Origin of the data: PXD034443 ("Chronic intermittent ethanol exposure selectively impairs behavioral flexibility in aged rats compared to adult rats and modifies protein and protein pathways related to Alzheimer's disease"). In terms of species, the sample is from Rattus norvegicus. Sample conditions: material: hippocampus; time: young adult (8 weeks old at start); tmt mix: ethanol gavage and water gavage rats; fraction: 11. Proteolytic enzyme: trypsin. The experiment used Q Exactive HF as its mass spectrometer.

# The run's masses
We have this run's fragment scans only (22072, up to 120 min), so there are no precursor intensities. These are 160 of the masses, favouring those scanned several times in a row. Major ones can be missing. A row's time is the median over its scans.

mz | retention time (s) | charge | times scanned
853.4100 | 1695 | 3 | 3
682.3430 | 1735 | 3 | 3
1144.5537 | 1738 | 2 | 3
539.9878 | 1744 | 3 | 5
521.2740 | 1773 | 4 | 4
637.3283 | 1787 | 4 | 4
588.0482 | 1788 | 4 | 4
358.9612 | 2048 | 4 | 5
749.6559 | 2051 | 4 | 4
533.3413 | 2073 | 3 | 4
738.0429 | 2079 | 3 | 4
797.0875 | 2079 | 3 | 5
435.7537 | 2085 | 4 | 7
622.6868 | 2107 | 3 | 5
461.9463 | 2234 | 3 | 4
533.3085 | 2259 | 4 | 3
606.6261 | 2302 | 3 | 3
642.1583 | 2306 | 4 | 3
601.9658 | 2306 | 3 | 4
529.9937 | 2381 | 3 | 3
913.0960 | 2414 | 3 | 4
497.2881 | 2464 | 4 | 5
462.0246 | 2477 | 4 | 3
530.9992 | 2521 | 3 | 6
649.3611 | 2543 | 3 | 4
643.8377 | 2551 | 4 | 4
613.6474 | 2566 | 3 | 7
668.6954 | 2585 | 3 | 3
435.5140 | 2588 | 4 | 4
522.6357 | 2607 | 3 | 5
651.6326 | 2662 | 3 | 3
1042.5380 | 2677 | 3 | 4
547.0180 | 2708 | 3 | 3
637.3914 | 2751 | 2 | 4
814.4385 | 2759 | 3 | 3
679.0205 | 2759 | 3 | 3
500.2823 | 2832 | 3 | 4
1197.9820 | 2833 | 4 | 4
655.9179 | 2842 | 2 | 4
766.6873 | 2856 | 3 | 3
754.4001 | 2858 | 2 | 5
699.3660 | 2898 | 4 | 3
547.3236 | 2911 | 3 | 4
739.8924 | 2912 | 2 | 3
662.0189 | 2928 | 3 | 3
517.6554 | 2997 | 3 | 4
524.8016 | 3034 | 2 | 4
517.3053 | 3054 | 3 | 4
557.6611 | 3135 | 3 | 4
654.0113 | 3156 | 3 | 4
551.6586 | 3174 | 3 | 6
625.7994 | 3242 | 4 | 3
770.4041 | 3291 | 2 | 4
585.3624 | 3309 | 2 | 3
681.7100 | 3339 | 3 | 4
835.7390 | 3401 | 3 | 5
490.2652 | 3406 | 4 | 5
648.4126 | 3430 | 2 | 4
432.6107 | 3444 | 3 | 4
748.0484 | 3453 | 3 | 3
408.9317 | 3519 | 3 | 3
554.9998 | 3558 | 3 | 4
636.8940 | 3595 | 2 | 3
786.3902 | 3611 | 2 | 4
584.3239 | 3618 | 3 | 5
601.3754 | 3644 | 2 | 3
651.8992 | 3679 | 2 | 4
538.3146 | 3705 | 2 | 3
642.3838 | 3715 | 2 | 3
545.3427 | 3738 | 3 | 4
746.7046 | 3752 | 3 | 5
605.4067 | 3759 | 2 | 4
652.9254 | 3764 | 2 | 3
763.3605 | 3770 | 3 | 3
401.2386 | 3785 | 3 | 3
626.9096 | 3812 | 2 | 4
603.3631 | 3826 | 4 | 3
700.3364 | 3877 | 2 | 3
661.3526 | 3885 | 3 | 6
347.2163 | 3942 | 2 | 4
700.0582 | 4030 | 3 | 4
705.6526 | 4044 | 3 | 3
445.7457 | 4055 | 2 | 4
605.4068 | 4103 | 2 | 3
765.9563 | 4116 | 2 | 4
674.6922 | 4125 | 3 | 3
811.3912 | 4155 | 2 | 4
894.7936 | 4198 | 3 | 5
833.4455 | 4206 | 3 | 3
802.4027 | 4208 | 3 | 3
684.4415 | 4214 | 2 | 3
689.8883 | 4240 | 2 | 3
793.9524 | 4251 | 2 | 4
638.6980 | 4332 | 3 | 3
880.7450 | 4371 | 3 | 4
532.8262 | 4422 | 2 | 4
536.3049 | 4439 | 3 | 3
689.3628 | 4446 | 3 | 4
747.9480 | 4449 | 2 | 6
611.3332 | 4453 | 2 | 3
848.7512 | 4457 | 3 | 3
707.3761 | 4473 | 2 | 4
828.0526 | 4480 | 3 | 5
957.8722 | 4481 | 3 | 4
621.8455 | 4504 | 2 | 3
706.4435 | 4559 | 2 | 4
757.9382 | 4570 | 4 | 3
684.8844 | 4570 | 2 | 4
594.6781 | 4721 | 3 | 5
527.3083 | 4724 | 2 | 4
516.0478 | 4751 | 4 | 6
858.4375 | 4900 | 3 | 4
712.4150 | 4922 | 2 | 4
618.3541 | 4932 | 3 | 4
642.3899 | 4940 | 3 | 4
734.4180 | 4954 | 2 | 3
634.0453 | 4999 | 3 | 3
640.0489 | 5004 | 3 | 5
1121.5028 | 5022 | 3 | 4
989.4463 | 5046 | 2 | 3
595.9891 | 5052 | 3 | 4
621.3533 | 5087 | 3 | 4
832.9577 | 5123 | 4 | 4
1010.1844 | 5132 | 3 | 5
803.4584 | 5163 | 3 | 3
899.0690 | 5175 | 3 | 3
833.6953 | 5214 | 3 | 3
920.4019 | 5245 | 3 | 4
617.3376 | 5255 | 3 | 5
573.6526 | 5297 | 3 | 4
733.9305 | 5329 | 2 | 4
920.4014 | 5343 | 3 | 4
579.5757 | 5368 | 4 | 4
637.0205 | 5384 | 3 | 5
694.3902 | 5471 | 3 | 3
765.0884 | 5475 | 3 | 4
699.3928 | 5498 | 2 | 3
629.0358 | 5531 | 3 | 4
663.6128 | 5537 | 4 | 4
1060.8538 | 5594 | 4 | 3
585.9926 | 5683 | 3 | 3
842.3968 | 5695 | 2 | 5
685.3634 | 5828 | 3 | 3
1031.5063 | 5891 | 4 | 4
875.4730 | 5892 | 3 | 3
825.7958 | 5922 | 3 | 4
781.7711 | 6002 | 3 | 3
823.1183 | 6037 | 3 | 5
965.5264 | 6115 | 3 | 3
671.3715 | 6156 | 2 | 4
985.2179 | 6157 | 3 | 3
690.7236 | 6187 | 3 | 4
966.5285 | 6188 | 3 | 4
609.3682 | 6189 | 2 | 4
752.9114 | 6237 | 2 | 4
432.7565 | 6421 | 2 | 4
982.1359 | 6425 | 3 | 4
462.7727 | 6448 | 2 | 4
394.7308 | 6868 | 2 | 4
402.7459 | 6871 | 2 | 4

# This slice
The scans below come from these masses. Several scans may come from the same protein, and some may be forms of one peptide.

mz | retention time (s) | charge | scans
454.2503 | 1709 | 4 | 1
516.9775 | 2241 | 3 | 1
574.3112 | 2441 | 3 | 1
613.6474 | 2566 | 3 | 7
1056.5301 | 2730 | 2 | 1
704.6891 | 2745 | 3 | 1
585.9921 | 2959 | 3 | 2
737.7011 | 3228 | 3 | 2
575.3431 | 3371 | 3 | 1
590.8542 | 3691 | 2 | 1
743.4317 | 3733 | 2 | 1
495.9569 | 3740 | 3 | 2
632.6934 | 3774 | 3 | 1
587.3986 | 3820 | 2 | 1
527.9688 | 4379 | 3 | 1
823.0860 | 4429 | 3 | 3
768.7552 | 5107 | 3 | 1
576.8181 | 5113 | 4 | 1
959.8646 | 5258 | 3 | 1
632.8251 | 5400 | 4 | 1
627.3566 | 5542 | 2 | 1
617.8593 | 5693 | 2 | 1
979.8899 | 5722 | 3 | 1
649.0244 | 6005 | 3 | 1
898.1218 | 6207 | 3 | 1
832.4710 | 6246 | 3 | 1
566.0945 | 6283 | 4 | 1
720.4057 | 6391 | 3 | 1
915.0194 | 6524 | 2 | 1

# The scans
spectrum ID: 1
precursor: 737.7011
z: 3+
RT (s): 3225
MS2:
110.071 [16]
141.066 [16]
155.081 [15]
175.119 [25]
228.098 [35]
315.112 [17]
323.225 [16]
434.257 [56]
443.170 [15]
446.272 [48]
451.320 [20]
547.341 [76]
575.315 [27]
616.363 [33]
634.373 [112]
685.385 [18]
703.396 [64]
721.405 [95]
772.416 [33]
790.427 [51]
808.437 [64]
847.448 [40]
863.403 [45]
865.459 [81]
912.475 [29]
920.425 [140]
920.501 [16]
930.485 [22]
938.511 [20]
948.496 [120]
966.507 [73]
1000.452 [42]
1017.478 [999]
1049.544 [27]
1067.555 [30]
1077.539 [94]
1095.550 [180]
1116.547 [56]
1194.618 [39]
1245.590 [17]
Annotated peaks:
175.12 → y1
446.27 → y4
575.32 → y5
863.40 → y7
920.43 → y8
1017.48 → y9
1116.55 → y10
1245.59 → y11
434.26 → b1
547.34 → b2
634.37 → b3
721.41 → b4
808.44 → b5
865.46 → b6
966.51 → b7
1095.55 → b8
1194.62 → b9
1000.45 → y9-NH3
616.36 → b3-H2O
703.40 → b4-H2O
790.43 → b5-H2O
847.45 → b6-H2O
948.50 → b7-H2O
1077.54 → b8-H2O
938.51 → a7
1067.56 → a8
155.08 → internal PG
315.11 → internal PGC(cam)
443.17 → internal PGC(cam)Q
Top candidate: (tmtpro)-ELSSSGTEVPGC(cam)QEGLTR
Confidence in the match: 0.99
Alternative assignments: none

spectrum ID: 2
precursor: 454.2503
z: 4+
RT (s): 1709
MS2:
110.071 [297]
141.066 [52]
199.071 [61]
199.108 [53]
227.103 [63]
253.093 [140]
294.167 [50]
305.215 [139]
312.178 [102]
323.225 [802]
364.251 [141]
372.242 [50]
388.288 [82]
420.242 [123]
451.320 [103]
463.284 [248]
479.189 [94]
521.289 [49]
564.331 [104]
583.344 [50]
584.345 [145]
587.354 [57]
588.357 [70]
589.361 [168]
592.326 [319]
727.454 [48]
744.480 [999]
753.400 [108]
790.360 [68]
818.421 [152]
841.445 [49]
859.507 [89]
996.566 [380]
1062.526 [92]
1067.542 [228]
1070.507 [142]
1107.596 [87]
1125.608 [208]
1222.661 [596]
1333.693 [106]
Annotated peaks:
451.32 → y1
744.48 → y3
859.51 → y4
996.57 → y5
1125.61 → y6
1222.66 → y7
463.28 → b2
592.33 → b3
818.42 → b5
1070.51 → b7
727.45 → y3-NH3
1107.60 → y6-H2O
1333.69 → y8-H2O
564.33 → a3
199.11 → internal EP-CO
227.10 → internal EP
253.09 → internal HD
294.17 → internal HR
479.19 → internal PEHD
110.07 → imm(H)
305.22 → intact tag
Top candidate: (tmtpro)-ASEPEHDHRK(tmtpro)
Confidence in the match: 0.99
Alternative assignments: none

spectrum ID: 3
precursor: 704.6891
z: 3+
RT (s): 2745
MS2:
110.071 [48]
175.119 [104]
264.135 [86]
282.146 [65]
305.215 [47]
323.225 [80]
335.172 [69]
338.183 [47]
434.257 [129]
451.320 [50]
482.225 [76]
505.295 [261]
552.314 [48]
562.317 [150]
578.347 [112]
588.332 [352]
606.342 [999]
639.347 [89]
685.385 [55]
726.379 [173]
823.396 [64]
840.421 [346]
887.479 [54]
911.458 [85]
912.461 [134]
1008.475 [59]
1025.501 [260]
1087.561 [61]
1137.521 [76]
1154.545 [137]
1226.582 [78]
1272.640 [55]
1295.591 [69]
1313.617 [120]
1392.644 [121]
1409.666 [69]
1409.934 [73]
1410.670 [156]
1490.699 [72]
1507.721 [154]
Annotated peaks:
175.12 → y1
338.18 → y2
552.31 → y4
639.35 → y5
726.38 → y6
840.42 → y7
911.46 → y8
1025.50 → y9
1154.55 → y10
1409.67 → y13
434.26 → b1
505.30 → b2
606.34 → b3
887.48 → b6
1087.56 → b8
1272.64 → b10
823.40 → y7-NH3
1008.48 → y9-NH3
1137.52 → y10-NH3
1295.59 → y12-NH3
1392.64 → y13-NH3
588.33 → b3-H2O
685.39 → b4-H2O
578.35 → a3
264.14 → internal PPS-H2O
282.15 → internal PPS
482.23 → internal PPSAE
305.22 → intact tag
Top candidate: (tmtpro)-EATPPSAENANSSTLYR
Confidence in the match: 0.99
Alternative assignments: none

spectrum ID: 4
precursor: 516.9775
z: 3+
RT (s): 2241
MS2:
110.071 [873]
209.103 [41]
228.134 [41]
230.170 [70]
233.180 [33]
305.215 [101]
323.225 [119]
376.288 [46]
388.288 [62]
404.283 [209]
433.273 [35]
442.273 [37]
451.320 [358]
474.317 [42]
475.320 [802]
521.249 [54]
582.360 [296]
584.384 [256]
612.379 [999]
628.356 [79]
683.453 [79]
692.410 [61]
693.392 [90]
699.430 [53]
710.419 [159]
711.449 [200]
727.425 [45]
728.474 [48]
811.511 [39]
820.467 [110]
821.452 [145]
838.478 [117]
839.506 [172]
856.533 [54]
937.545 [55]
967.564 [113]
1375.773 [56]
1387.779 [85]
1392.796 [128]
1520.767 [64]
Annotated peaks:
451.32 → y1
582.36 → y2
710.42 → y3
838.48 → y4
937.55 → y5
404.28 → b1
475.32 → b2
612.38 → b3
711.45 → b4
839.51 → b5
967.56 → b6
692.41 → y3-H2O
693.39 → y3-NH3
820.47 → y4-H2O
821.45 → y4-NH3
376.29 → a1
584.38 → a3
683.45 → a4
811.51 → a5
209.10 → internal AH
228.13 → internal VQ
110.07 → imm(H)
305.22 → intact tag
Top candidate: (tmtpro)-VAHVQQMK(tmtpro)
Confidence in the match: 0.99
Alternative assignments: none

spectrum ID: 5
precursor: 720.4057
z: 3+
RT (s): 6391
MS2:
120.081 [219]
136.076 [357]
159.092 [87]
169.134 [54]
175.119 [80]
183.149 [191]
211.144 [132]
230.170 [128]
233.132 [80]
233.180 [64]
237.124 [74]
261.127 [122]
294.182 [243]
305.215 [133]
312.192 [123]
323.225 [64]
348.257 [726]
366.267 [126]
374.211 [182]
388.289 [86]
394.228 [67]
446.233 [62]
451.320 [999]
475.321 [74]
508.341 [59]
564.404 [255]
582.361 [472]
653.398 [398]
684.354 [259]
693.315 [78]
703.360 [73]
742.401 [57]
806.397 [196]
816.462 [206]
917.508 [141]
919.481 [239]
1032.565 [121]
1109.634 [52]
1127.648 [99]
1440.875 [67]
Annotated peaks:
451.32 → y1
582.36 → y2
653.40 → y3
816.46 → y4
917.51 → y5
1127.65 → y7
261.13 → b2
374.21 → b3
693.32 → b6
806.40 → b7
919.48 → b8
1032.57 → b9
1109.63 → y7-H2O
742.40 → b7-CH4SO
233.13 → a2
183.15 → internal LP-CO
211.14 → internal LP
294.18 → internal PLT-H2O
312.19 → internal PLT
136.08 → imm(Y)
305.22 → intact tag
Top candidate: M(ox)LLMMGLLLPLTYAMK(tmtpro)
Confidence in the match: 0.99
Alternative assignments: none

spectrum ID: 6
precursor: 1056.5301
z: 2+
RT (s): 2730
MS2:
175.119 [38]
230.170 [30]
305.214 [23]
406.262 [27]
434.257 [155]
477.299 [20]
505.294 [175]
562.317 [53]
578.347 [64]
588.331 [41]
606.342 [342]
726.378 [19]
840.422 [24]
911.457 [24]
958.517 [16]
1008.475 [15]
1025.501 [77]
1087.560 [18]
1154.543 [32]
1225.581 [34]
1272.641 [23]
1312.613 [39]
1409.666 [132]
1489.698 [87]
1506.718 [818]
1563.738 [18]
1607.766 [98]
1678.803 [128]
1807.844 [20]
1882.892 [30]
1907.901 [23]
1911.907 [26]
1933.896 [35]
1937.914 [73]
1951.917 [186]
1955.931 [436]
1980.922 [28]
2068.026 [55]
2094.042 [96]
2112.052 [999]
Same neutral mass as scan 3, in a different charge state and at about the same time. Shared peaks include scan 3's b10, y1, y6, y7, y8, y9, y10 and y13.
Annotated peaks:
175.12 → y1
726.38 → y6
840.42 → y7
911.46 → y8
1025.50 → y9
1154.54 → y10
1225.58 → y11
1312.61 → y12
1409.67 → y13
1506.72 → y14
1607.77 → y15
1678.80 → y16
434.26 → b1
505.29 → b2
606.34 → b3
958.52 → b7
1087.56 → b8
1272.64 → b10
1008.48 → y9-NH3
1489.70 → y14-NH3
588.33 → b3-H2O
406.26 → a1
477.30 → a2
578.35 → a3
2112.05 → p
305.21 → intact tag
Top candidate: (tmtpro)-EATPPSAENANSSTLYR
Confidence in the match: 0.99
Alternative assignments: none

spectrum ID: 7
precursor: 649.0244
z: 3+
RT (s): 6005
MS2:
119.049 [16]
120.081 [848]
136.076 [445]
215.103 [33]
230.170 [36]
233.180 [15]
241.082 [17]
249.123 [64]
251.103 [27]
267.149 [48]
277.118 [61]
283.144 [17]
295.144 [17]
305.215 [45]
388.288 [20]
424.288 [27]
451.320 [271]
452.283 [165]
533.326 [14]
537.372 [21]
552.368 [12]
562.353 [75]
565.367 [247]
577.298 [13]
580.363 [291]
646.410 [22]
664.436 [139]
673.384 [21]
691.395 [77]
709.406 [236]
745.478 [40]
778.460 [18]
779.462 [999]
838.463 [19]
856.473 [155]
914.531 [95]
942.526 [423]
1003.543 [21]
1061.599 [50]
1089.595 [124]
Annotated peaks:
451.32 → y1
580.36 → y2
709.41 → y3
856.47 → y4
1003.54 → y5
452.28 → b1
565.37 → b2
664.44 → b3
779.46 → b4
942.53 → b5
1089.60 → b6
562.35 → y2-H2O
691.40 → y3-H2O
838.46 → y4-H2O
424.29 → a1
537.37 → a2
914.53 → a5
1061.60 → a6
215.10 → internal VD
249.12 → internal FE-CO
267.15 → internal FF-CO
277.12 → internal FE
295.14 → internal FF
120.08 → imm(F)
136.08 → imm(Y)
305.22 → intact tag
Top candidate: (tmtpro)-FIVDYFFEEK(tmtpro)
Confidence in the match: 0.98
Alternative assignments: none

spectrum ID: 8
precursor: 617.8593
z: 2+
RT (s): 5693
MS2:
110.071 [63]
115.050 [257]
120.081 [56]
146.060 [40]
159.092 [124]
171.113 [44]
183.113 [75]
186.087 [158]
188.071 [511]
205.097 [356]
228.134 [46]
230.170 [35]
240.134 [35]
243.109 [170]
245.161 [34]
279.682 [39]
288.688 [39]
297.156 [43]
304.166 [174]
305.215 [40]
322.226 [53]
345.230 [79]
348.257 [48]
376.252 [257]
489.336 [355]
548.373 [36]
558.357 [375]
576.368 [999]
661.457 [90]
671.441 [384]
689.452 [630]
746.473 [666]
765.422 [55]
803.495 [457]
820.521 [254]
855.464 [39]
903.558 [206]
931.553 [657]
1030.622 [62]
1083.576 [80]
Annotated peaks:
205.10 → y1
304.17 → y2
376.25 → b1
489.34 → b2
576.37 → b3
689.45 → b4
746.47 → b5
803.50 → b6
931.55 → b7
1030.62 → b8
558.36 → b3-H2O
671.44 → b4-H2O
348.26 → a1
548.37 → a3
661.46 → a4
903.56 → a7
115.05 → internal GG
171.11 → internal LG
186.09 → internal GQ
228.13 → internal QV
243.11 → internal GGQ
159.09 → imm(W)
305.22 → intact tag
Top candidate: (tmtpro)-ALSLGGQVW
Confidence in the match: 0.99
Alternative assignments: none

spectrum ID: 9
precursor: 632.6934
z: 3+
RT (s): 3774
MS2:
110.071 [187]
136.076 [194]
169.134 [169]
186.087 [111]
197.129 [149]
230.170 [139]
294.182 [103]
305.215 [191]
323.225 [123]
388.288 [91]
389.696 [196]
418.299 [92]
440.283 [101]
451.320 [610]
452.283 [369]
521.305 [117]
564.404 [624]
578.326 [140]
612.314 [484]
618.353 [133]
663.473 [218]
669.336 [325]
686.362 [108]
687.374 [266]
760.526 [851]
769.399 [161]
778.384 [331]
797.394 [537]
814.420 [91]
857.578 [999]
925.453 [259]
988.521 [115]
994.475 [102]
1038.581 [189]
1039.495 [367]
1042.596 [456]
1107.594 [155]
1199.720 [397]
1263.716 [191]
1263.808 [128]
Annotated peaks:
451.32 → y1
564.40 → y2
663.47 → y3
760.53 → y4
857.58 → y5
452.28 → b1
612.31 → b2
669.34 → b3
797.39 → b4
925.45 → b5
1039.50 → b6
769.40 → a4
169.13 → internal PV-CO
186.09 → internal GQ
197.13 → internal PV
294.18 → internal PPV
305.22 → intact tag
Top candidate: (tmtpro)-FC(cam)GQQNPPVIK(tmtpro)
Confidence in the match: 0.99
Alternative assignments: none

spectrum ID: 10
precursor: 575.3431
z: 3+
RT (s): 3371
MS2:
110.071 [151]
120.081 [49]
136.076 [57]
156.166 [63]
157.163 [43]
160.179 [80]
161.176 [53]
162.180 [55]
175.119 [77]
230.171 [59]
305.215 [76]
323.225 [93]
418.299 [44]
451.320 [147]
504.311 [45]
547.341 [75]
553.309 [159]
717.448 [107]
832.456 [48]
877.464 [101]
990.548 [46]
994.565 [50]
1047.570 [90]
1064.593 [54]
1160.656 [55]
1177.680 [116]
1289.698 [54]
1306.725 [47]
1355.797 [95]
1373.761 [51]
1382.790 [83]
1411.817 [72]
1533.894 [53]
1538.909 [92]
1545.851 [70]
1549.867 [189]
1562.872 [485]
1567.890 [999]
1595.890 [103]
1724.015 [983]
Annotated peaks:
175.12 → y1
553.31 → y5
1064.59 → y10
1177.68 → y11
1306.73 → y12
418.30 → b1
547.34 → b2
717.45 → b4
1355.80 → b10
877.46 → y8-NH3
990.55 → y9-NH3
1047.57 → y10-NH3
1160.66 → y11-NH3
1289.70 → y12-NH3
1724.02 → p
305.22 → intact tag
Top candidate: (tmtpro)-LELGLGQRPSPPR
Confidence in the match: 0.99
Alternative assignments: none

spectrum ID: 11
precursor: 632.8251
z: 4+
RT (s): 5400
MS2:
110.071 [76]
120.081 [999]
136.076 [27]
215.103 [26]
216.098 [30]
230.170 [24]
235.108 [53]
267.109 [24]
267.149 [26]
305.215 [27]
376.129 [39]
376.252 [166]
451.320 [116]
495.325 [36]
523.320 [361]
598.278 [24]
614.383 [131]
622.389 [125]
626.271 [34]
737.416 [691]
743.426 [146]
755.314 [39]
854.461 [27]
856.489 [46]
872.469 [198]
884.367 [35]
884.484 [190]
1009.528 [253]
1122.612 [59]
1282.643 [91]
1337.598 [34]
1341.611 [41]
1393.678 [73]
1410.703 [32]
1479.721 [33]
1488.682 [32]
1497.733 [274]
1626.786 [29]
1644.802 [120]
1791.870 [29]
Annotated peaks:
451.32 → y1
614.38 → y2
743.43 → y3
872.47 → y4
1009.53 → y5
1122.61 → y6
1282.64 → y7
1410.70 → y8
1497.73 → y9
1644.80 → y10
1791.87 → y11
376.25 → b1
523.32 → b2
622.39 → b3
737.42 → b4
884.48 → b5
854.46 → y4-H2O
1393.68 → y8-NH3
1479.72 → y9-H2O
1626.79 → y10-H2O
495.33 → a2
856.49 → a5
215.10 → internal VD
216.10 → internal SQ
235.11 → internal FS
267.11 → internal HE
376.13 → internal SQC(cam)
110.07 → imm(H)
120.08 → imm(F)
136.08 → imm(Y)
305.22 → intact tag
Top candidate: (tmtpro)-AFVDFFSQC(cam)LHEEYK(tmtpro)
Confidence in the match: 0.99
Alternative assignments: none

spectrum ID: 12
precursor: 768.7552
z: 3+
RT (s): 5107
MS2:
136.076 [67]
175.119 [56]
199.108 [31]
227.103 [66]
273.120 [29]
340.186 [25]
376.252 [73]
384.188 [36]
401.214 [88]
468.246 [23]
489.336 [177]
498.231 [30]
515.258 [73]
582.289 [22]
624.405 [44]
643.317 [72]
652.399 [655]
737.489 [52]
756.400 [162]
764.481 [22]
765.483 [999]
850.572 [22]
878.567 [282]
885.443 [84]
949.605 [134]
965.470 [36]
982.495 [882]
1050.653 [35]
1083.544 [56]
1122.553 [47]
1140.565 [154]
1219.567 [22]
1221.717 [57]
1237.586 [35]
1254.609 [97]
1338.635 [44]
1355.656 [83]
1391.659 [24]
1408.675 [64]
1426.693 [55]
Annotated peaks:
175.12 → y1
401.21 → y3
515.26 → y4
643.32 → y5
756.40 → y6
885.44 → y7
982.50 → y8
1083.54 → y9
1140.57 → y10
1254.61 → y11
1355.66 → y12
1426.69 → y13
376.25 → b1
489.34 → b2
652.40 → b3
765.48 → b4
878.57 → b5
949.61 → b6
1050.65 → b7
1221.72 → b9
384.19 → y3-NH3
498.23 → y4-NH3
965.47 → y8-NH3
1122.55 → y10-H2O
1237.59 → y11-NH3
1338.64 → y12-NH3
1408.68 → y13-H2O
624.41 → a3
737.49 → a4
850.57 → a5
199.11 → internal TP
227.10 → internal PE
273.12 → internal TNG
340.19 → internal PEL
468.25 → internal PELQ
582.29 → internal PELQN
136.08 → imm(Y)
Top candidate: (tmtpro)-ALYLIATNGTPELQNPER
Confidence in the match: 0.99
Alternative assignments: none

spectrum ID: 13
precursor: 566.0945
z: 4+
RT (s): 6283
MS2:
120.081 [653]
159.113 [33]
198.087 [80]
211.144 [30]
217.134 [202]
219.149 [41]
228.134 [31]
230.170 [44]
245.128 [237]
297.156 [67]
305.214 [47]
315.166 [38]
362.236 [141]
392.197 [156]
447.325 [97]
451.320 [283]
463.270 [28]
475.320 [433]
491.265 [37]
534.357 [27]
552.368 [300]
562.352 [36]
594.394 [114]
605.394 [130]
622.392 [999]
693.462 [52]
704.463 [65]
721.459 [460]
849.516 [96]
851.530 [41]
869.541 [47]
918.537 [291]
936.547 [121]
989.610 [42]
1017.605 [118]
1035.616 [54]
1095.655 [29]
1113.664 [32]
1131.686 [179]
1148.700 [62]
Annotated peaks:
451.32 → y1
552.37 → y2
869.54 → y5
1113.66 → y7
362.24 → b1
475.32 → b2
622.39 → b3
721.46 → b4
849.52 → b5
936.55 → b6
1035.62 → b7
1148.70 → b8
534.36 → y2-H2O
605.39 → y3-H2O
704.46 → y4-H2O
851.53 → y5-H2O
1095.66 → y7-H2O
918.54 → b6-H2O
1017.61 → b7-H2O
447.33 → a2
594.39 → a3
693.46 → a4
211.14 → internal LP
217.13 → internal PF-CO
228.13 → internal VQ
245.13 → internal PF
297.16 → internal VQS-H2O
315.17 → internal VQS
392.20 → internal PFF
491.27 → internal PFFV
120.08 → imm(F)
305.21 → intact tag
Top candidate: (tmtpro)-GIFVQSVLPFFVATK(tmtpro)
Confidence in the match: 0.99
Alternative assignments: none

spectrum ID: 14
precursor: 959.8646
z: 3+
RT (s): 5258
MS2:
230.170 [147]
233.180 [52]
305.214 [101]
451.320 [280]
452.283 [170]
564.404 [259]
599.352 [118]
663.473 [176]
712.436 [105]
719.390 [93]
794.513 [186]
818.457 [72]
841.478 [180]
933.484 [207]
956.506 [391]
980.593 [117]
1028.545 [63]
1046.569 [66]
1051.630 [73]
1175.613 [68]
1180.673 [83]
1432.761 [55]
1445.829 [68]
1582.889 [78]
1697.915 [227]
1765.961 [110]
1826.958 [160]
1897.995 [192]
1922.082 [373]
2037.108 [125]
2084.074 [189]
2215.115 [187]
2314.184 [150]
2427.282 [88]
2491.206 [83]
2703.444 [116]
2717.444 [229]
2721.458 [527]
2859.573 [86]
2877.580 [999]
Annotated peaks:
451.32 → y1
564.40 → y2
663.47 → y3
794.51 → y4
980.59 → y5
1051.63 → y6
1180.67 → y7
1432.76 → y9
1922.08 → y11
2037.11 → y12
452.28 → b1
599.35 → b2
712.44 → b3
841.48 → b4
956.51 → b5
1445.83 → b7
1582.89 → b8
1697.92 → b9
1826.96 → b10
1898.00 → b11
2084.07 → b12
2215.12 → b13
2314.18 → b14
2427.28 → b15
2877.58 → p
305.21 → intact tag
Top candidate: (tmtpro)-FFLEN(deam)GK(tmtpro)HDEAWMVLK(tmtpro)
Confidence in the match: 0.99
Alternative assignments: none

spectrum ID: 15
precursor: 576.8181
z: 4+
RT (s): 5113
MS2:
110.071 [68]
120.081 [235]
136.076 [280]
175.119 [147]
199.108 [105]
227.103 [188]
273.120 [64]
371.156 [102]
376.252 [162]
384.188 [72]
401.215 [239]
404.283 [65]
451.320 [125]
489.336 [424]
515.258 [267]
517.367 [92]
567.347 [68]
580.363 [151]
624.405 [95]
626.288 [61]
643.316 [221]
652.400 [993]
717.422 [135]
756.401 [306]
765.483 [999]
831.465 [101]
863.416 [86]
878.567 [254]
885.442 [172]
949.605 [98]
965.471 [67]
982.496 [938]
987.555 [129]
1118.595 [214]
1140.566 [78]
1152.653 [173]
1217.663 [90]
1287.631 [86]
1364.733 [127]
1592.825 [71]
The same neutral mass as scan 12, at another charge and at about the same time. The peaks in common include scan 12's y1, y3, y4, y5, y6, y7, y8 and y10.
Annotated peaks:
175.12 → y1
401.22 → y3
515.26 → y4
643.32 → y5
756.40 → y6
885.44 → y7
982.50 → y8
1140.57 → y10
376.25 → b1
489.34 → b2
652.40 → b3
765.48 → b4
878.57 → b5
949.61 → b6
384.19 → y3-NH3
626.29 → y5-NH3
965.47 → y8-NH3
624.41 → a3
199.11 → internal TP
227.10 → internal PE
273.12 → internal TNG
136.08 → imm(Y)
Top candidate: (tmtpro)-ALYLIATNGTPELQNPER
Confidence in the match: 0.99
Alternative assignments: none

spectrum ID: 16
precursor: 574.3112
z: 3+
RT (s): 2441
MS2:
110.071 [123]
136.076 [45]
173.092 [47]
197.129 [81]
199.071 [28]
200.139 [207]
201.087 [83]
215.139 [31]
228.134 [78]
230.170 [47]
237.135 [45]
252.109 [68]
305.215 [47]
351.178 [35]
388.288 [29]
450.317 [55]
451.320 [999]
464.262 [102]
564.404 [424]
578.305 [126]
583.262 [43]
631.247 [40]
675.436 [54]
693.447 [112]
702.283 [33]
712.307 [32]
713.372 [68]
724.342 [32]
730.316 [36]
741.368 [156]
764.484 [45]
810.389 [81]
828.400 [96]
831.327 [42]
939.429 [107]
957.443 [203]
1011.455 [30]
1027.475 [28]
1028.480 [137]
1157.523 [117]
Annotated peaks:
451.32 → y1
564.40 → y2
693.45 → y3
764.48 → y4
228.13 → b2
464.26 → b4
578.31 → b5
741.37 → b6
828.40 → b7
957.44 → b8
1028.48 → b9
1157.52 → b10
675.44 → y3-H2O
724.34 → b6-NH3
810.39 → b7-H2O
939.43 → b8-H2O
1011.46 → b9-NH3
200.14 → a2
713.37 → a6
173.09 → internal EA-CO
201.09 → internal EA
237.14 → internal VH
252.11 → internal HN
351.18 → internal VHN
110.07 → imm(H)
136.08 → imm(Y)
305.22 → intact tag
Top candidate: NIVHNYSEAEIK(tmtpro)
Confidence in the match: 0.99
Alternative assignments: none

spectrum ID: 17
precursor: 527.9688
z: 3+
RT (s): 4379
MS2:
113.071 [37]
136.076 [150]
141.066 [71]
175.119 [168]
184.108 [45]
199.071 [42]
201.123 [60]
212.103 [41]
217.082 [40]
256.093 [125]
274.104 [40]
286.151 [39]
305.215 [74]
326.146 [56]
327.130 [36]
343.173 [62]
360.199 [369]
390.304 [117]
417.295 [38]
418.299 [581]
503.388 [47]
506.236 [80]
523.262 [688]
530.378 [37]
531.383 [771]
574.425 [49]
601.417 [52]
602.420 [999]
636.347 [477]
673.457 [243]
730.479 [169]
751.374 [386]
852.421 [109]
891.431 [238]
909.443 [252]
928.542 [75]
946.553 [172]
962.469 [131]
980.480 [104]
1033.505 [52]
Annotated peaks:
175.12 → y1
360.20 → y3
523.26 → y4
636.35 → y5
751.37 → y6
852.42 → y7
909.44 → y8
980.48 → y9
418.30 → b1
531.38 → b2
602.42 → b3
673.46 → b4
730.48 → b5
946.55 → b7
286.15 → y2-NH3
343.17 → y3-NH3
506.24 → y4-NH3
891.43 → y8-H2O
962.47 → y9-H2O
1033.51 → y10-H2O
928.54 → b7-H2O
390.30 → a1
503.39 → a2
574.43 → a3
199.07 → internal TD-H2O
217.08 → internal TD
256.09 → internal GTD-H2O
274.10 → internal GTD
136.08 → imm(Y)
305.22 → intact tag
Top candidate: (tmtpro)-LLAAGTDLYGQR
Confidence in the match: 0.99
Alternative assignments: none

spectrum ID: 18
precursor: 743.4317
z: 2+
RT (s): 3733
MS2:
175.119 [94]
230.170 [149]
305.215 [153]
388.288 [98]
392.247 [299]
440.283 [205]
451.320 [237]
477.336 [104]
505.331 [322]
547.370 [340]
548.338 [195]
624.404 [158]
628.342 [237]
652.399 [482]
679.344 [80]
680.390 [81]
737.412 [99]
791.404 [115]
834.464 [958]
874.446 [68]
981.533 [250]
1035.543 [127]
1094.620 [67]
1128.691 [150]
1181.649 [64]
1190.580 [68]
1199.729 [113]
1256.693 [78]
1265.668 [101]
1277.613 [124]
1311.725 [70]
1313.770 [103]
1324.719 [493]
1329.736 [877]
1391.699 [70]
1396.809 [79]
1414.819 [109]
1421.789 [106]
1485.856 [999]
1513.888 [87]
Annotated peaks:
451.32 → y1
680.39 → y4
737.41 → y5
834.46 → y6
981.53 → y7
1094.62 → y8
392.25 → b1
505.33 → b2
652.40 → b3
1035.54 → b8
548.34 → y2-H2O
477.34 → a2
624.40 → a3
1485.86 → p
305.22 → intact tag
Top candidate: (tmtpro)-SIFPGGGDK(tmtpro)
Confidence in the match: 0.99
Alternative assignments: none

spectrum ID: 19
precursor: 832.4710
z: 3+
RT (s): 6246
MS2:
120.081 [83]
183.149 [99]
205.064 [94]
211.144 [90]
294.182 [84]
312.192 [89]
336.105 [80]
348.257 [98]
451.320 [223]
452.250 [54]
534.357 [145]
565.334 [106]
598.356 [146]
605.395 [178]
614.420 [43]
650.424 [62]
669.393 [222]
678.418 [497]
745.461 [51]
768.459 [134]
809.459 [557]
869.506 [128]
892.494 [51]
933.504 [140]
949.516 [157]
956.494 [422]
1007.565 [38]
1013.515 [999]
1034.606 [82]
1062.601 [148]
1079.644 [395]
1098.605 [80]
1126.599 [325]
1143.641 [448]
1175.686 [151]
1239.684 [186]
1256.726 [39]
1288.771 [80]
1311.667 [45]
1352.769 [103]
Annotated peaks:
451.32 → y1
598.36 → y2
669.39 → y3
933.50 → y5
1143.64 → y7
1256.73 → y8
956.49 → b5
1013.52 → b6
1126.60 → b7
1239.68 → b8
1352.77 → b9
534.36 → y2-CH4SO
605.40 → y3-CH4SO
768.46 → y4-CH4SO
869.51 → y5-CH4SO
1079.64 → y7-CH4SO
892.49 → y13-H2O++
1098.61 → a7
183.15 → internal LP-CO
211.14 → internal LP
294.18 → internal PLT-H2O
312.19 → internal PLT
Top candidate: (tmtpro)-M(diox)LLMMGLLLPLTYAM(ox)K(tmtpro)
Confidence in the match: 0.55
Alternative assignments: (tmtpro)-MLLM(diox)MGLLLPLTYAM(ox)K(tmtpro) [0.20]; (tmtpro)-MLLMM(diox)GLLLPLTYAM(ox)K(tmtpro) [0.10]
Positional isomers that this scan does not fully resolve.

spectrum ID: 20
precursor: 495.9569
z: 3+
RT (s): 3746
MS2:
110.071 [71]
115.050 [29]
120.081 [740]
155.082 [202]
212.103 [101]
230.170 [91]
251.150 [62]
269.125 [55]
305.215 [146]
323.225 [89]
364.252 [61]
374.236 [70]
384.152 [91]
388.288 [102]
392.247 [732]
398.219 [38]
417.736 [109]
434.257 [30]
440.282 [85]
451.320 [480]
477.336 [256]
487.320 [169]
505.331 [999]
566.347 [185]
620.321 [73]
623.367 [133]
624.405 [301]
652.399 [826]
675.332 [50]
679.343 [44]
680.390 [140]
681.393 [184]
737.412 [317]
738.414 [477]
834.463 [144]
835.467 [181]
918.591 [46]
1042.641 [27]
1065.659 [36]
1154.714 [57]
Same neutral mass as scan 18, in a different charge state and at about the same time. Shared peaks include that scan's b1, b2, b3, y1, y4, y5 and y6.
Annotated peaks:
451.32 → y1
566.35 → y2
623.37 → y3
680.39 → y4
737.41 → y5
834.46 → y6
417.74 → y6++
392.25 → b1
505.33 → b2
652.40 → b3
487.32 → b2-H2O
364.25 → a1
477.34 → a2
624.41 → a3
115.05 → internal GG
155.08 → internal PG
212.10 → internal PGG
269.13 → internal PGGG
384.15 → internal PGGGD
120.08 → imm(F)
305.22 → intact tag
Top candidate: (tmtpro)-SIFPGGGDK(tmtpro)
Confidence in the match: 0.99
Alternative assignments: none

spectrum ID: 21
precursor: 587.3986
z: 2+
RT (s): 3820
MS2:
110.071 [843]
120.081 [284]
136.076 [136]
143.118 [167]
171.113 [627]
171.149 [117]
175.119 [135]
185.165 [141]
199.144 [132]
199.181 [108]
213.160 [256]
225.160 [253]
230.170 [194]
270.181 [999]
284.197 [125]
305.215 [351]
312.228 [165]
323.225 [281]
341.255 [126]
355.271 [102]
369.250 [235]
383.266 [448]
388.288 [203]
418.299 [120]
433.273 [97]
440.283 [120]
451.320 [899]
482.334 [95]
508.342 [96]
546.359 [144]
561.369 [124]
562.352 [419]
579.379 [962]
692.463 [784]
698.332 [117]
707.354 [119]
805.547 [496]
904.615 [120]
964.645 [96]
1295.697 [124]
Annotated peaks:
451.32 → y1
579.38 → y2
692.46 → y3
805.55 → y4
904.62 → y5
171.11 → b2
270.18 → b3
369.25 → b4
482.33 → b5
561.37 → y2-H2O
562.35 → y2-NH3
143.12 → a2
341.26 → a4
171.15 → internal VV-CO
185.17 → internal VL-CO
199.14 → internal VV
213.16 → internal VL
312.23 → internal VVL
383.27 → internal AVVL
305.22 → intact tag
Top candidate: VAVVLIQK(tmtpro)
Confidence in the match: 0.99
Alternative assignments: none

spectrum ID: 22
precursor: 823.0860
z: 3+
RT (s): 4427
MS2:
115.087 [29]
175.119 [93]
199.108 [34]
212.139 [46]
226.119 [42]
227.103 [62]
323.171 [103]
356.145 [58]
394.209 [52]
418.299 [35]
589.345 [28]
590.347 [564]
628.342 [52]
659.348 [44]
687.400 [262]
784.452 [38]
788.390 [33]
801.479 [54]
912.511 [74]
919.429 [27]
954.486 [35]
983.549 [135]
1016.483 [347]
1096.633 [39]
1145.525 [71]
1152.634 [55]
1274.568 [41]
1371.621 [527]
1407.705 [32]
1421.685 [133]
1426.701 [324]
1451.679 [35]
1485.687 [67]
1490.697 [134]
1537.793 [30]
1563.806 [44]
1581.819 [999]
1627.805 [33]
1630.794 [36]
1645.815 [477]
Annotated peaks:
175.12 → y1
659.35 → y6
788.39 → y7
919.43 → y8
1016.48 → y9
1145.53 → y10
1274.57 → y11
1371.62 → y12
418.30 → b1
590.35 → b3
687.40 → b4
784.45 → b5
912.51 → b6
983.55 → b7
1096.63 → b8
199.11 → internal PE-CO
226.12 → internal PQ
227.10 → internal PE
323.17 → internal PPQ
356.15 → internal PEE
394.21 → internal PPQA
Top candidate: (tmtpro)-IGDPPQALPEEPMEVQGAER
Confidence in the match: 0.99
Alternative assignments: none

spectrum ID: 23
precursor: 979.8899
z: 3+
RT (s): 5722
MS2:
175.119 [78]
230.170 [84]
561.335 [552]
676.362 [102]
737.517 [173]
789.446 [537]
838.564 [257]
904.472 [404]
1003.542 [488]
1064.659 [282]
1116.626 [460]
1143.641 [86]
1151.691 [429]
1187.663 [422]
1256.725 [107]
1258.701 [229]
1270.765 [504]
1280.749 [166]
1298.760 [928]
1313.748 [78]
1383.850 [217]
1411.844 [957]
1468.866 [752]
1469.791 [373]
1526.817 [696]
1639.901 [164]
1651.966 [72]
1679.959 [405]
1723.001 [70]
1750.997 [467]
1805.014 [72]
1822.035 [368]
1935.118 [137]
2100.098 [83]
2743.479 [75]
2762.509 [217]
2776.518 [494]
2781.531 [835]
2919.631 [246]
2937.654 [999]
Annotated peaks:
175.12 → y1
561.34 → y5
676.36 → y6
789.45 → y7
904.47 → y8
1003.54 → y9
1116.63 → y10
1187.66 → y11
1258.70 → y12
1469.79 → y14
1526.82 → y15
1639.90 → y16
2100.10 → y20
737.52 → b1
838.56 → b2
1064.66 → b4
1151.69 → b5
1298.76 → b6
1411.84 → b7
1468.87 → b8
1679.96 → b10
1751.00 → b11
1822.04 → b12
1935.12 → b13
1280.75 → b6-H2O
1805.01 → b12-NH3
1270.77 → a6
1383.85 → a7
1651.97 → a10
1723.00 → a11
2937.65 → p
Top candidate: (tmtpro)-K(tmtpro)TPESFLGPNAALVDLDSLVSR
Confidence in the match: 0.99
Alternative assignments: none

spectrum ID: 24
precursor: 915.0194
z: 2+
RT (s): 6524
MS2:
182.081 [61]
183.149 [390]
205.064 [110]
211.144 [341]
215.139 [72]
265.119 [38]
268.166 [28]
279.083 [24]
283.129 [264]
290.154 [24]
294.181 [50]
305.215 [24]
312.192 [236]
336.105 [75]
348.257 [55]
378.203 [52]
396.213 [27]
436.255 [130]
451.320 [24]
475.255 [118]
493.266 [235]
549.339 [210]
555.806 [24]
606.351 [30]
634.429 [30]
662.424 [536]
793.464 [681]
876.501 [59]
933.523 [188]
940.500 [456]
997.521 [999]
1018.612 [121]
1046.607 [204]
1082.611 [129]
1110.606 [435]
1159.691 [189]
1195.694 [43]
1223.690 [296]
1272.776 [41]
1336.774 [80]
Annotated peaks:
182.08 → y1
283.13 → y2
396.21 → y3
493.27 → y4
606.35 → y5
436.26 → b1
549.34 → b2
662.42 → b3
793.46 → b4
940.50 → b5
997.52 → b6
1110.61 → b7
1223.69 → b8
1336.77 → b9
265.12 → y2-H2O
378.20 → y3-H2O
475.26 → y4-H2O
876.50 → b5-CH4SO
933.52 → b6-CH4SO
1046.61 → b7-CH4SO
1159.69 → b8-CH4SO
1272.78 → b9-CH4SO
634.43 → a3
1082.61 → a7
1195.69 → a8
183.15 → internal LP-CO
205.06 → internal M(ox)G
211.14 → internal LP
215.14 → internal LT
279.08 → internal MM(ox)
294.18 → internal PLT-H2O
312.19 → internal PLT
336.11 → internal MM(ox)G
305.22 → intact tag
Top candidate: (tmtpro)-MLLMM(ox)GLLLPLTY
Confidence in the match: 0.95
Alternative assignments: none

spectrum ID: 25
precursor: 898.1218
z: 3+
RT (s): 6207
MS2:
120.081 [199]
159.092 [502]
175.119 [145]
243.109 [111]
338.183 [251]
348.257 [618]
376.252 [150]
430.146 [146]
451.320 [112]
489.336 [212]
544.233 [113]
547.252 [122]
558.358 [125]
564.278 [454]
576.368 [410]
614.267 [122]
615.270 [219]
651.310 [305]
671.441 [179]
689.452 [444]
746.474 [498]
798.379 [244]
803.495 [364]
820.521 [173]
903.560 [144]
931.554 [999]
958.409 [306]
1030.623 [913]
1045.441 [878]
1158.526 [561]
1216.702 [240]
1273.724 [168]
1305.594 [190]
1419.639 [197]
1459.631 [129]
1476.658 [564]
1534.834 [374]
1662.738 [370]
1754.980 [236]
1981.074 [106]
Relative to scan 8, the neutral mass is about 1457.64 Da heavier. Recurring here: scan 8's b1, b2, b3, b4, b5, b6, b7 and b8. Shifted by that mass: scan 8's y1 to 1662.74 (y13 here).
Annotated peaks:
175.12 → y1
338.18 → y2
564.28 → y4
651.31 → y5
798.38 → y6
958.41 → y7
1045.44 → y8
1158.53 → y9
1305.59 → y10
1419.64 → y11
1476.66 → y12
1662.74 → y13
376.25 → b1
489.34 → b2
576.37 → b3
689.45 → b4
746.47 → b5
803.50 → b6
931.55 → b7
1030.62 → b8
1216.70 → b9
1273.72 → b10
1534.83 → b12
547.25 → y4-NH3
1459.63 → y12-NH3
558.36 → b3-H2O
671.44 → b4-H2O
348.26 → a1
903.56 → a7
243.11 → internal GGQ
120.08 → imm(F)
159.09 → imm(W)
Top candidate: (tmtpro)-ALSLGGQVWGNFLSC(cam)FSPEYR
Confidence in the match: 0.99
Alternative assignments: none

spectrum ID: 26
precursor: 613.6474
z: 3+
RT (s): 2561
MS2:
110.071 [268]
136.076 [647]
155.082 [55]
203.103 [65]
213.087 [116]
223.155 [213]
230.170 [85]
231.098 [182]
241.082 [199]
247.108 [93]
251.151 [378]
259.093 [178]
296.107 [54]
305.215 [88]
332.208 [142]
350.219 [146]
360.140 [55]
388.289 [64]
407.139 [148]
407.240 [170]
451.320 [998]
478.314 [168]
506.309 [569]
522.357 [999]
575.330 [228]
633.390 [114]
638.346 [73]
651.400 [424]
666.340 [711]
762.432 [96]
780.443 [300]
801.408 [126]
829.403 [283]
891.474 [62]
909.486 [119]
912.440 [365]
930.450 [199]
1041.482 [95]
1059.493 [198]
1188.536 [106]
Annotated peaks:
451.32 → y1
522.36 → y2
651.40 → y3
780.44 → y4
909.49 → y5
251.15 → b2
350.22 → b3
407.24 → b4
506.31 → b5
666.34 → b6
829.40 → b7
930.45 → b8
1059.49 → b9
1188.54 → b10
633.39 → y3-H2O
762.43 → y4-H2O
891.47 → y5-H2O
332.21 → b3-H2O
912.44 → b8-H2O
1041.48 → b9-H2O
223.16 → a2
478.31 → a5
638.35 → a6
801.41 → a7
203.10 → internal TE-CO
213.09 → internal TE-H2O
231.10 → internal TE
241.08 → internal EE-H2O
259.09 → internal EE
360.14 → internal TEE
110.07 → imm(H)
136.08 → imm(Y)
305.22 → intact tag
Top candidate: HLVGVC(cam)YTEEEAK(tmtpro)
Confidence in the match: 0.99
Alternative assignments: none

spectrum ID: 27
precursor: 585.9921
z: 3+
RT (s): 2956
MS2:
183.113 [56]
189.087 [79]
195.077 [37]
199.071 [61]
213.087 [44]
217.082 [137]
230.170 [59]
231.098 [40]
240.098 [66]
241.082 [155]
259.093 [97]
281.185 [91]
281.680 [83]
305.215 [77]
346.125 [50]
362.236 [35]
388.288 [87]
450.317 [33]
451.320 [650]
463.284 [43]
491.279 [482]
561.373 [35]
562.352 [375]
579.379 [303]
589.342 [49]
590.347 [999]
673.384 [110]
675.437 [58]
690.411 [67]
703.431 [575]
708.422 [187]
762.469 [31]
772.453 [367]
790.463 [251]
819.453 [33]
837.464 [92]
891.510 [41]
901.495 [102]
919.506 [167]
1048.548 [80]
Annotated peaks:
451.32 → y1
579.38 → y2
708.42 → y3
837.46 → y4
362.24 → b1
491.28 → b2
590.35 → b3
703.43 → b4
790.46 → b5
919.51 → b6
1048.55 → b7
281.68 → y2-NH3++
690.41 → y3-H2O
819.45 → y4-H2O
772.45 → b5-H2O
901.50 → b6-H2O
463.28 → a2
562.35 → a3
675.44 → a4
762.47 → a5
891.51 → a6
189.09 → internal SE-CO
199.07 → internal SE-H2O
217.08 → internal SE
231.10 → internal EE-CO
241.08 → internal EE-H2O
259.09 → internal EE
346.13 → internal SEE
305.22 → intact tag
Top candidate: (tmtpro)-GEVLSEEEQK(tmtpro)
Confidence in the match: 0.99
Alternative assignments: none

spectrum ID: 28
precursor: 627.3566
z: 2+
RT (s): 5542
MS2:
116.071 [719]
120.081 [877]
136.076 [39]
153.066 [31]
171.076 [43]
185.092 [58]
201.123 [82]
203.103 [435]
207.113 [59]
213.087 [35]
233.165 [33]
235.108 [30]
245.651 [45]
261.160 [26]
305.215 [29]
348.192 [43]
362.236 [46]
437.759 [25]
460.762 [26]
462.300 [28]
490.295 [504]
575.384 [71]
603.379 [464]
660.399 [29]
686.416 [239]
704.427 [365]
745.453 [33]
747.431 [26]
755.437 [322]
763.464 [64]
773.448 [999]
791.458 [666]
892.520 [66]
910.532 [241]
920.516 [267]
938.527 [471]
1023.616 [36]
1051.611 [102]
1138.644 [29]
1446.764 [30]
Annotated peaks:
116.07 → y1
203.10 → y2
362.24 → b1
490.30 → b2
603.38 → b3
704.43 → b4
791.46 → b5
938.53 → b6
1051.61 → b7
1138.64 → b8
185.09 → y2-H2O
686.42 → b4-H2O
773.45 → b5-H2O
920.52 → b6-H2O
462.30 → a2
575.38 → a3
763.46 → a5
910.53 → a6
1023.62 → a7
201.12 → internal LS
207.11 → internal SF-CO
233.17 → internal FL-CO
235.11 → internal SF
261.16 → internal FL
348.19 → internal SFL
120.08 → imm(F)
305.22 → intact tag
Top candidate: (tmtpro)-GQLTSFLSP
Confidence in the match: 0.99
Alternative assignments: none

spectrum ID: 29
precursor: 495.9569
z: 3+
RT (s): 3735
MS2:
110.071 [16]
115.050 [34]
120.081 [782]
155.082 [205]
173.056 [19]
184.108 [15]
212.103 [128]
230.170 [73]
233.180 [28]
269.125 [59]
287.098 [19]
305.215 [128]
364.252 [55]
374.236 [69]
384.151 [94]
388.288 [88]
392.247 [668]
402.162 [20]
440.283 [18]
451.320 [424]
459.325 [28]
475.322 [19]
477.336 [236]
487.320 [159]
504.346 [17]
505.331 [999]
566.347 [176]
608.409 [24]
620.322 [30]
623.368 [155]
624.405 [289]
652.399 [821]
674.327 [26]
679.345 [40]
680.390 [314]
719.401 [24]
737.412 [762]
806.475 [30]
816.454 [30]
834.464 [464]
The same precursor as scan 20 and at about the same time. Shared peaks include that scan's b2, b3, y1, y2, y3, y4, y5 and y6.
Annotated peaks:
451.32 → y1
566.35 → y2
623.37 → y3
680.39 → y4
737.41 → y5
834.46 → y6
392.25 → b1
505.33 → b2
652.40 → b3
806.48 → b5
719.40 → y5-H2O
816.45 → y6-H2O
487.32 → b2-H2O
364.25 → a1
477.34 → a2
624.41 → a3
115.05 → internal GG
155.08 → internal PG
173.06 → internal GD
212.10 → internal PGG
269.13 → internal PGGG
287.10 → internal GGGD
384.15 → internal PGGGD
120.08 → imm(F)
305.22 → intact tag
Top candidate: (tmtpro)-SIFPGGGDK(tmtpro)
Confidence in the match: 0.99
Alternative assignments: none

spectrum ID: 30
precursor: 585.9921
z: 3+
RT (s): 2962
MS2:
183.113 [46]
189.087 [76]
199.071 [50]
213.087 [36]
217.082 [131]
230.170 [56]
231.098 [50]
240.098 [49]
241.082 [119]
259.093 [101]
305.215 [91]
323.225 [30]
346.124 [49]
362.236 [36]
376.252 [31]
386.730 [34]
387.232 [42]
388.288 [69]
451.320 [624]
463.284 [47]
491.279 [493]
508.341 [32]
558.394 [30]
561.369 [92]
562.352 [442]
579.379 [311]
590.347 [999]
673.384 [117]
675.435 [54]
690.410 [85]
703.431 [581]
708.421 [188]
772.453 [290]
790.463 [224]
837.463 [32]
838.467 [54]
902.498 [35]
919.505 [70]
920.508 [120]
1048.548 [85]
Same precursor as scan 27 and at about the same time. Shared peaks include that scan's b4, b5, b6, b7, y1, y2, y3 and y4.
Annotated peaks:
451.32 → y1
579.38 → y2
708.42 → y3
837.46 → y4
362.24 → b1
491.28 → b2
590.35 → b3
703.43 → b4
790.46 → b5
919.51 → b6
1048.55 → b7
561.37 → y2-H2O
690.41 → y3-H2O
772.45 → b5-H2O
463.28 → a2
562.35 → a3
675.44 → a4
189.09 → internal SE-CO
199.07 → internal SE-H2O
217.08 → internal SE
231.10 → internal EE-CO
241.08 → internal EE-H2O
259.09 → internal EE
346.12 → internal SEE
305.22 → intact tag
Top candidate: (tmtpro)-GEVLSEEEQK(tmtpro)
Confidence in the match: 0.99
Alternative assignments: none

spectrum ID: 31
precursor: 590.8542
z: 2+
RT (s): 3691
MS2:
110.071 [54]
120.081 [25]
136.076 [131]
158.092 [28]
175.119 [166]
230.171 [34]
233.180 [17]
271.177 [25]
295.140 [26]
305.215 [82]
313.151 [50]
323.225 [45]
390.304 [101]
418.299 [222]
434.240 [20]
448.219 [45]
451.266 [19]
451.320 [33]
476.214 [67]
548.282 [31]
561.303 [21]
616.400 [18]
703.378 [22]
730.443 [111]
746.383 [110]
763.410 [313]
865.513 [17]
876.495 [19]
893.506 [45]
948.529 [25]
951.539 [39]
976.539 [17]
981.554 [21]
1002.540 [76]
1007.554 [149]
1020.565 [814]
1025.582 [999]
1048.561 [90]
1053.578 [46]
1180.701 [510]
Annotated peaks:
175.12 → y1
451.27 → y3
763.41 → y6
418.30 → b1
616.40 → b3
730.44 → b4
893.51 → b5
158.09 → y1-NH3
271.18 → y2-NH3
434.24 → y3-NH3
548.28 → y4-NH3
746.38 → y6-NH3
390.30 → a1
865.51 → a5
1180.70 → p
295.14 → internal PTN-H2O
313.15 → internal PTN
476.21 → internal PTNY
136.08 → imm(Y)
305.22 → intact tag
Top candidate: (tmtpro)-IPTNYLR
Confidence in the match: 0.99
Alternative assignments: none

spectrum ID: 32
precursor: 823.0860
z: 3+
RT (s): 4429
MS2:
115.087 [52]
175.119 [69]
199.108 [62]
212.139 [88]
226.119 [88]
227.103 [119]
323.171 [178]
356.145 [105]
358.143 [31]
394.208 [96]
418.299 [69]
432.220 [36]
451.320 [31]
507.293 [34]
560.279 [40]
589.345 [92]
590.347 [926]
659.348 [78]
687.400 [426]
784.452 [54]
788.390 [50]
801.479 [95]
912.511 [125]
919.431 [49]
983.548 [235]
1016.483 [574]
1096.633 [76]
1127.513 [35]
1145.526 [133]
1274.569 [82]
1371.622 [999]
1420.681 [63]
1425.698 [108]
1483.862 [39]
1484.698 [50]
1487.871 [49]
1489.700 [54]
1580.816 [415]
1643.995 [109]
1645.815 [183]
Same precursor as scan 22 and at about the same time. Shared peaks include scan 22's y1, y6, y7, y8, y9, y10, y11 and y12.
Annotated peaks:
175.12 → y1
432.22 → y4
560.28 → y5
659.35 → y6
788.39 → y7
919.43 → y8
1016.48 → y9
1145.53 → y10
1274.57 → y11
1371.62 → y12
1484.70 → y13
418.30 → b1
590.35 → b3
687.40 → b4
784.45 → b5
912.51 → b6
983.55 → b7
1096.63 → b8
1127.51 → y10-H2O
199.11 → internal PE-CO
226.12 → internal PQ
227.10 → internal PE
323.17 → internal PPQ
356.15 → internal PEE
358.14 → internal EPM
394.21 → internal PPQA
507.29 → internal PPQAL
Top candidate: (tmtpro)-IGDPPQALPEEPMEVQGAER
Confidence in the match: 0.99
Alternative assignments: none

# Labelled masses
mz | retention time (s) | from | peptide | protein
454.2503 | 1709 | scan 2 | (tmtpro)-ASEPEHDHRK(tmtpro) | Cyc1
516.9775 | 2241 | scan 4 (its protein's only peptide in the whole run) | (tmtpro)-VAHVQQMK(tmtpro) | Unc13b (rests on one peptide)
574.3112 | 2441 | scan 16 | NIVHNYSEAEIK(tmtpro) | Epn1 (or a close relative)
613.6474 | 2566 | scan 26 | HLVGVC(cam)YTEEEAK(tmtpro) | Cyc1
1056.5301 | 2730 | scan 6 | (tmtpro)-EATPPSAENANSSTLYR | Pak3
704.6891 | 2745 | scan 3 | (tmtpro)-EATPPSAENANSSTLYR | Pak3
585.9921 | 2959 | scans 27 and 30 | (tmtpro)-GEVLSEEEQK(tmtpro) | Chkb
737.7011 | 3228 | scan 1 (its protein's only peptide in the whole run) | (tmtpro)-ELSSSGTEVPGC(cam)QEGLTR | Rnf40 (rests on one peptide)
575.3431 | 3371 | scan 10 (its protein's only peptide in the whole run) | (tmtpro)-LELGLGQRPSPPR | Rnf112 (rests on one peptide)
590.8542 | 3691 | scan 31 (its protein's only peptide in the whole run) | (tmtpro)-IPTNYLR | Pnpt1 (rests on one peptide)
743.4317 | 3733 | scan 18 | (tmtpro)-SIFPGGGDK(tmtpro) | Pak3
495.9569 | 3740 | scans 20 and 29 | (tmtpro)-SIFPGGGDK(tmtpro) | Pak3
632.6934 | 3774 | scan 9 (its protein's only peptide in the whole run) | (tmtpro)-FC(cam)GQQNPPVIK(tmtpro) | Neto1 (rests on one peptide)
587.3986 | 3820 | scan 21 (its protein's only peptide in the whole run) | VAVVLIQK(tmtpro) | Trappc11 (rests on one peptide)
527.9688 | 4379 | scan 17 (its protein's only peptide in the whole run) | (tmtpro)-LLAAGTDLYGQR | Gfod1 (rests on one peptide)
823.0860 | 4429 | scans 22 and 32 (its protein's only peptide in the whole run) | (tmtpro)-IGDPPQALPEEPMEVQGAER | Bag6 (rests on one peptide)
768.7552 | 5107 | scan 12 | (tmtpro)-ALYLIATNGTPELQNPER | Pak3
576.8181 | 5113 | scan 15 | (tmtpro)-ALYLIATNGTPELQNPER | Pak3
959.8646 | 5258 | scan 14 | (tmtpro)-FFLEN(deam)GK(tmtpro)HDEAWMVLK(tmtpro) | Sv2a
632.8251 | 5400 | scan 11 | (tmtpro)-AFVDFFSQC(cam)LHEEYK(tmtpro) | Hsd17b12
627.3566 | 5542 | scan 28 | (tmtpro)-GQLTSFLSP | Chkb
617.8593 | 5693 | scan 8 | (tmtpro)-ALSLGGQVW | Sv2a
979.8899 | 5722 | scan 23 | (tmtpro)-K(tmtpro)TPESFLGPNAALVDLDSLVSR | Epn1
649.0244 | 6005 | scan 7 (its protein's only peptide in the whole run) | (tmtpro)-FIVDYFFEEK(tmtpro) | Cpne5 (rests on one peptide)
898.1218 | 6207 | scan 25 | (tmtpro)-ALSLGGQVWGNFLSC(cam)FSPEYR | Sv2a
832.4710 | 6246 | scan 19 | (tmtpro)-M(diox)LLMMGLLLPLTYAM(ox)K(tmtpro) (site uncertain) | Cyc1
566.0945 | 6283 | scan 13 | (tmtpro)-GIFVQSVLPFFVATK(tmtpro) | Hsd17b12
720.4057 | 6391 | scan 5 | M(ox)LLMMGLLLPLTYAMK(tmtpro) | Cyc1
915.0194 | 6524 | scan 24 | (tmtpro)-MLLMM(ox)GLLLPLTY | Cyc1

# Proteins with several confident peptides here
- Scans 2, 5, 19, 24 and 26: 4 peptides of Cytochrome c-1 (Cyc1, D3ZFQ8). These scans cover residues 135-147, 278-287 and 293-308 of its 326 residues.
- Scans 3, 6, 12, 15, 18, 20 and 29: 3 peptides of Serine/threonine-protein kinase PAK 3 (Pak3, Q62829). These scans cover residues 50-58, 219-235 and 470-487 of its 544 residues.
- Scans 8, 14 and 25: 3 peptides of Synaptic vesicle glycoprotein 2A (Sv2a, Q02563). These scans cover residues 360-375 and 424-444 of its 742 residues.
- Scans 11 and 13: 2 peptides of Very-long-chain 3-oxoacyl-CoA reductase (Hsd17b12, Q6P7R8). These scans cover residues 207-221 and 224-238 of its 312 residues.
- Scans 16 and 23: 2 peptides of Epsin-1 (Epn1, O88339). These scans cover residues 12-23 and 468-489 of its 575 residues. 1 of the peptides could also come from a close relative.
- Scans 27, 28 and 30: 2 peptides of Choline/ethanolamine kinase (Chkb, O54783). These scans cover residues 323-332 and 386-394 of its 394 residues.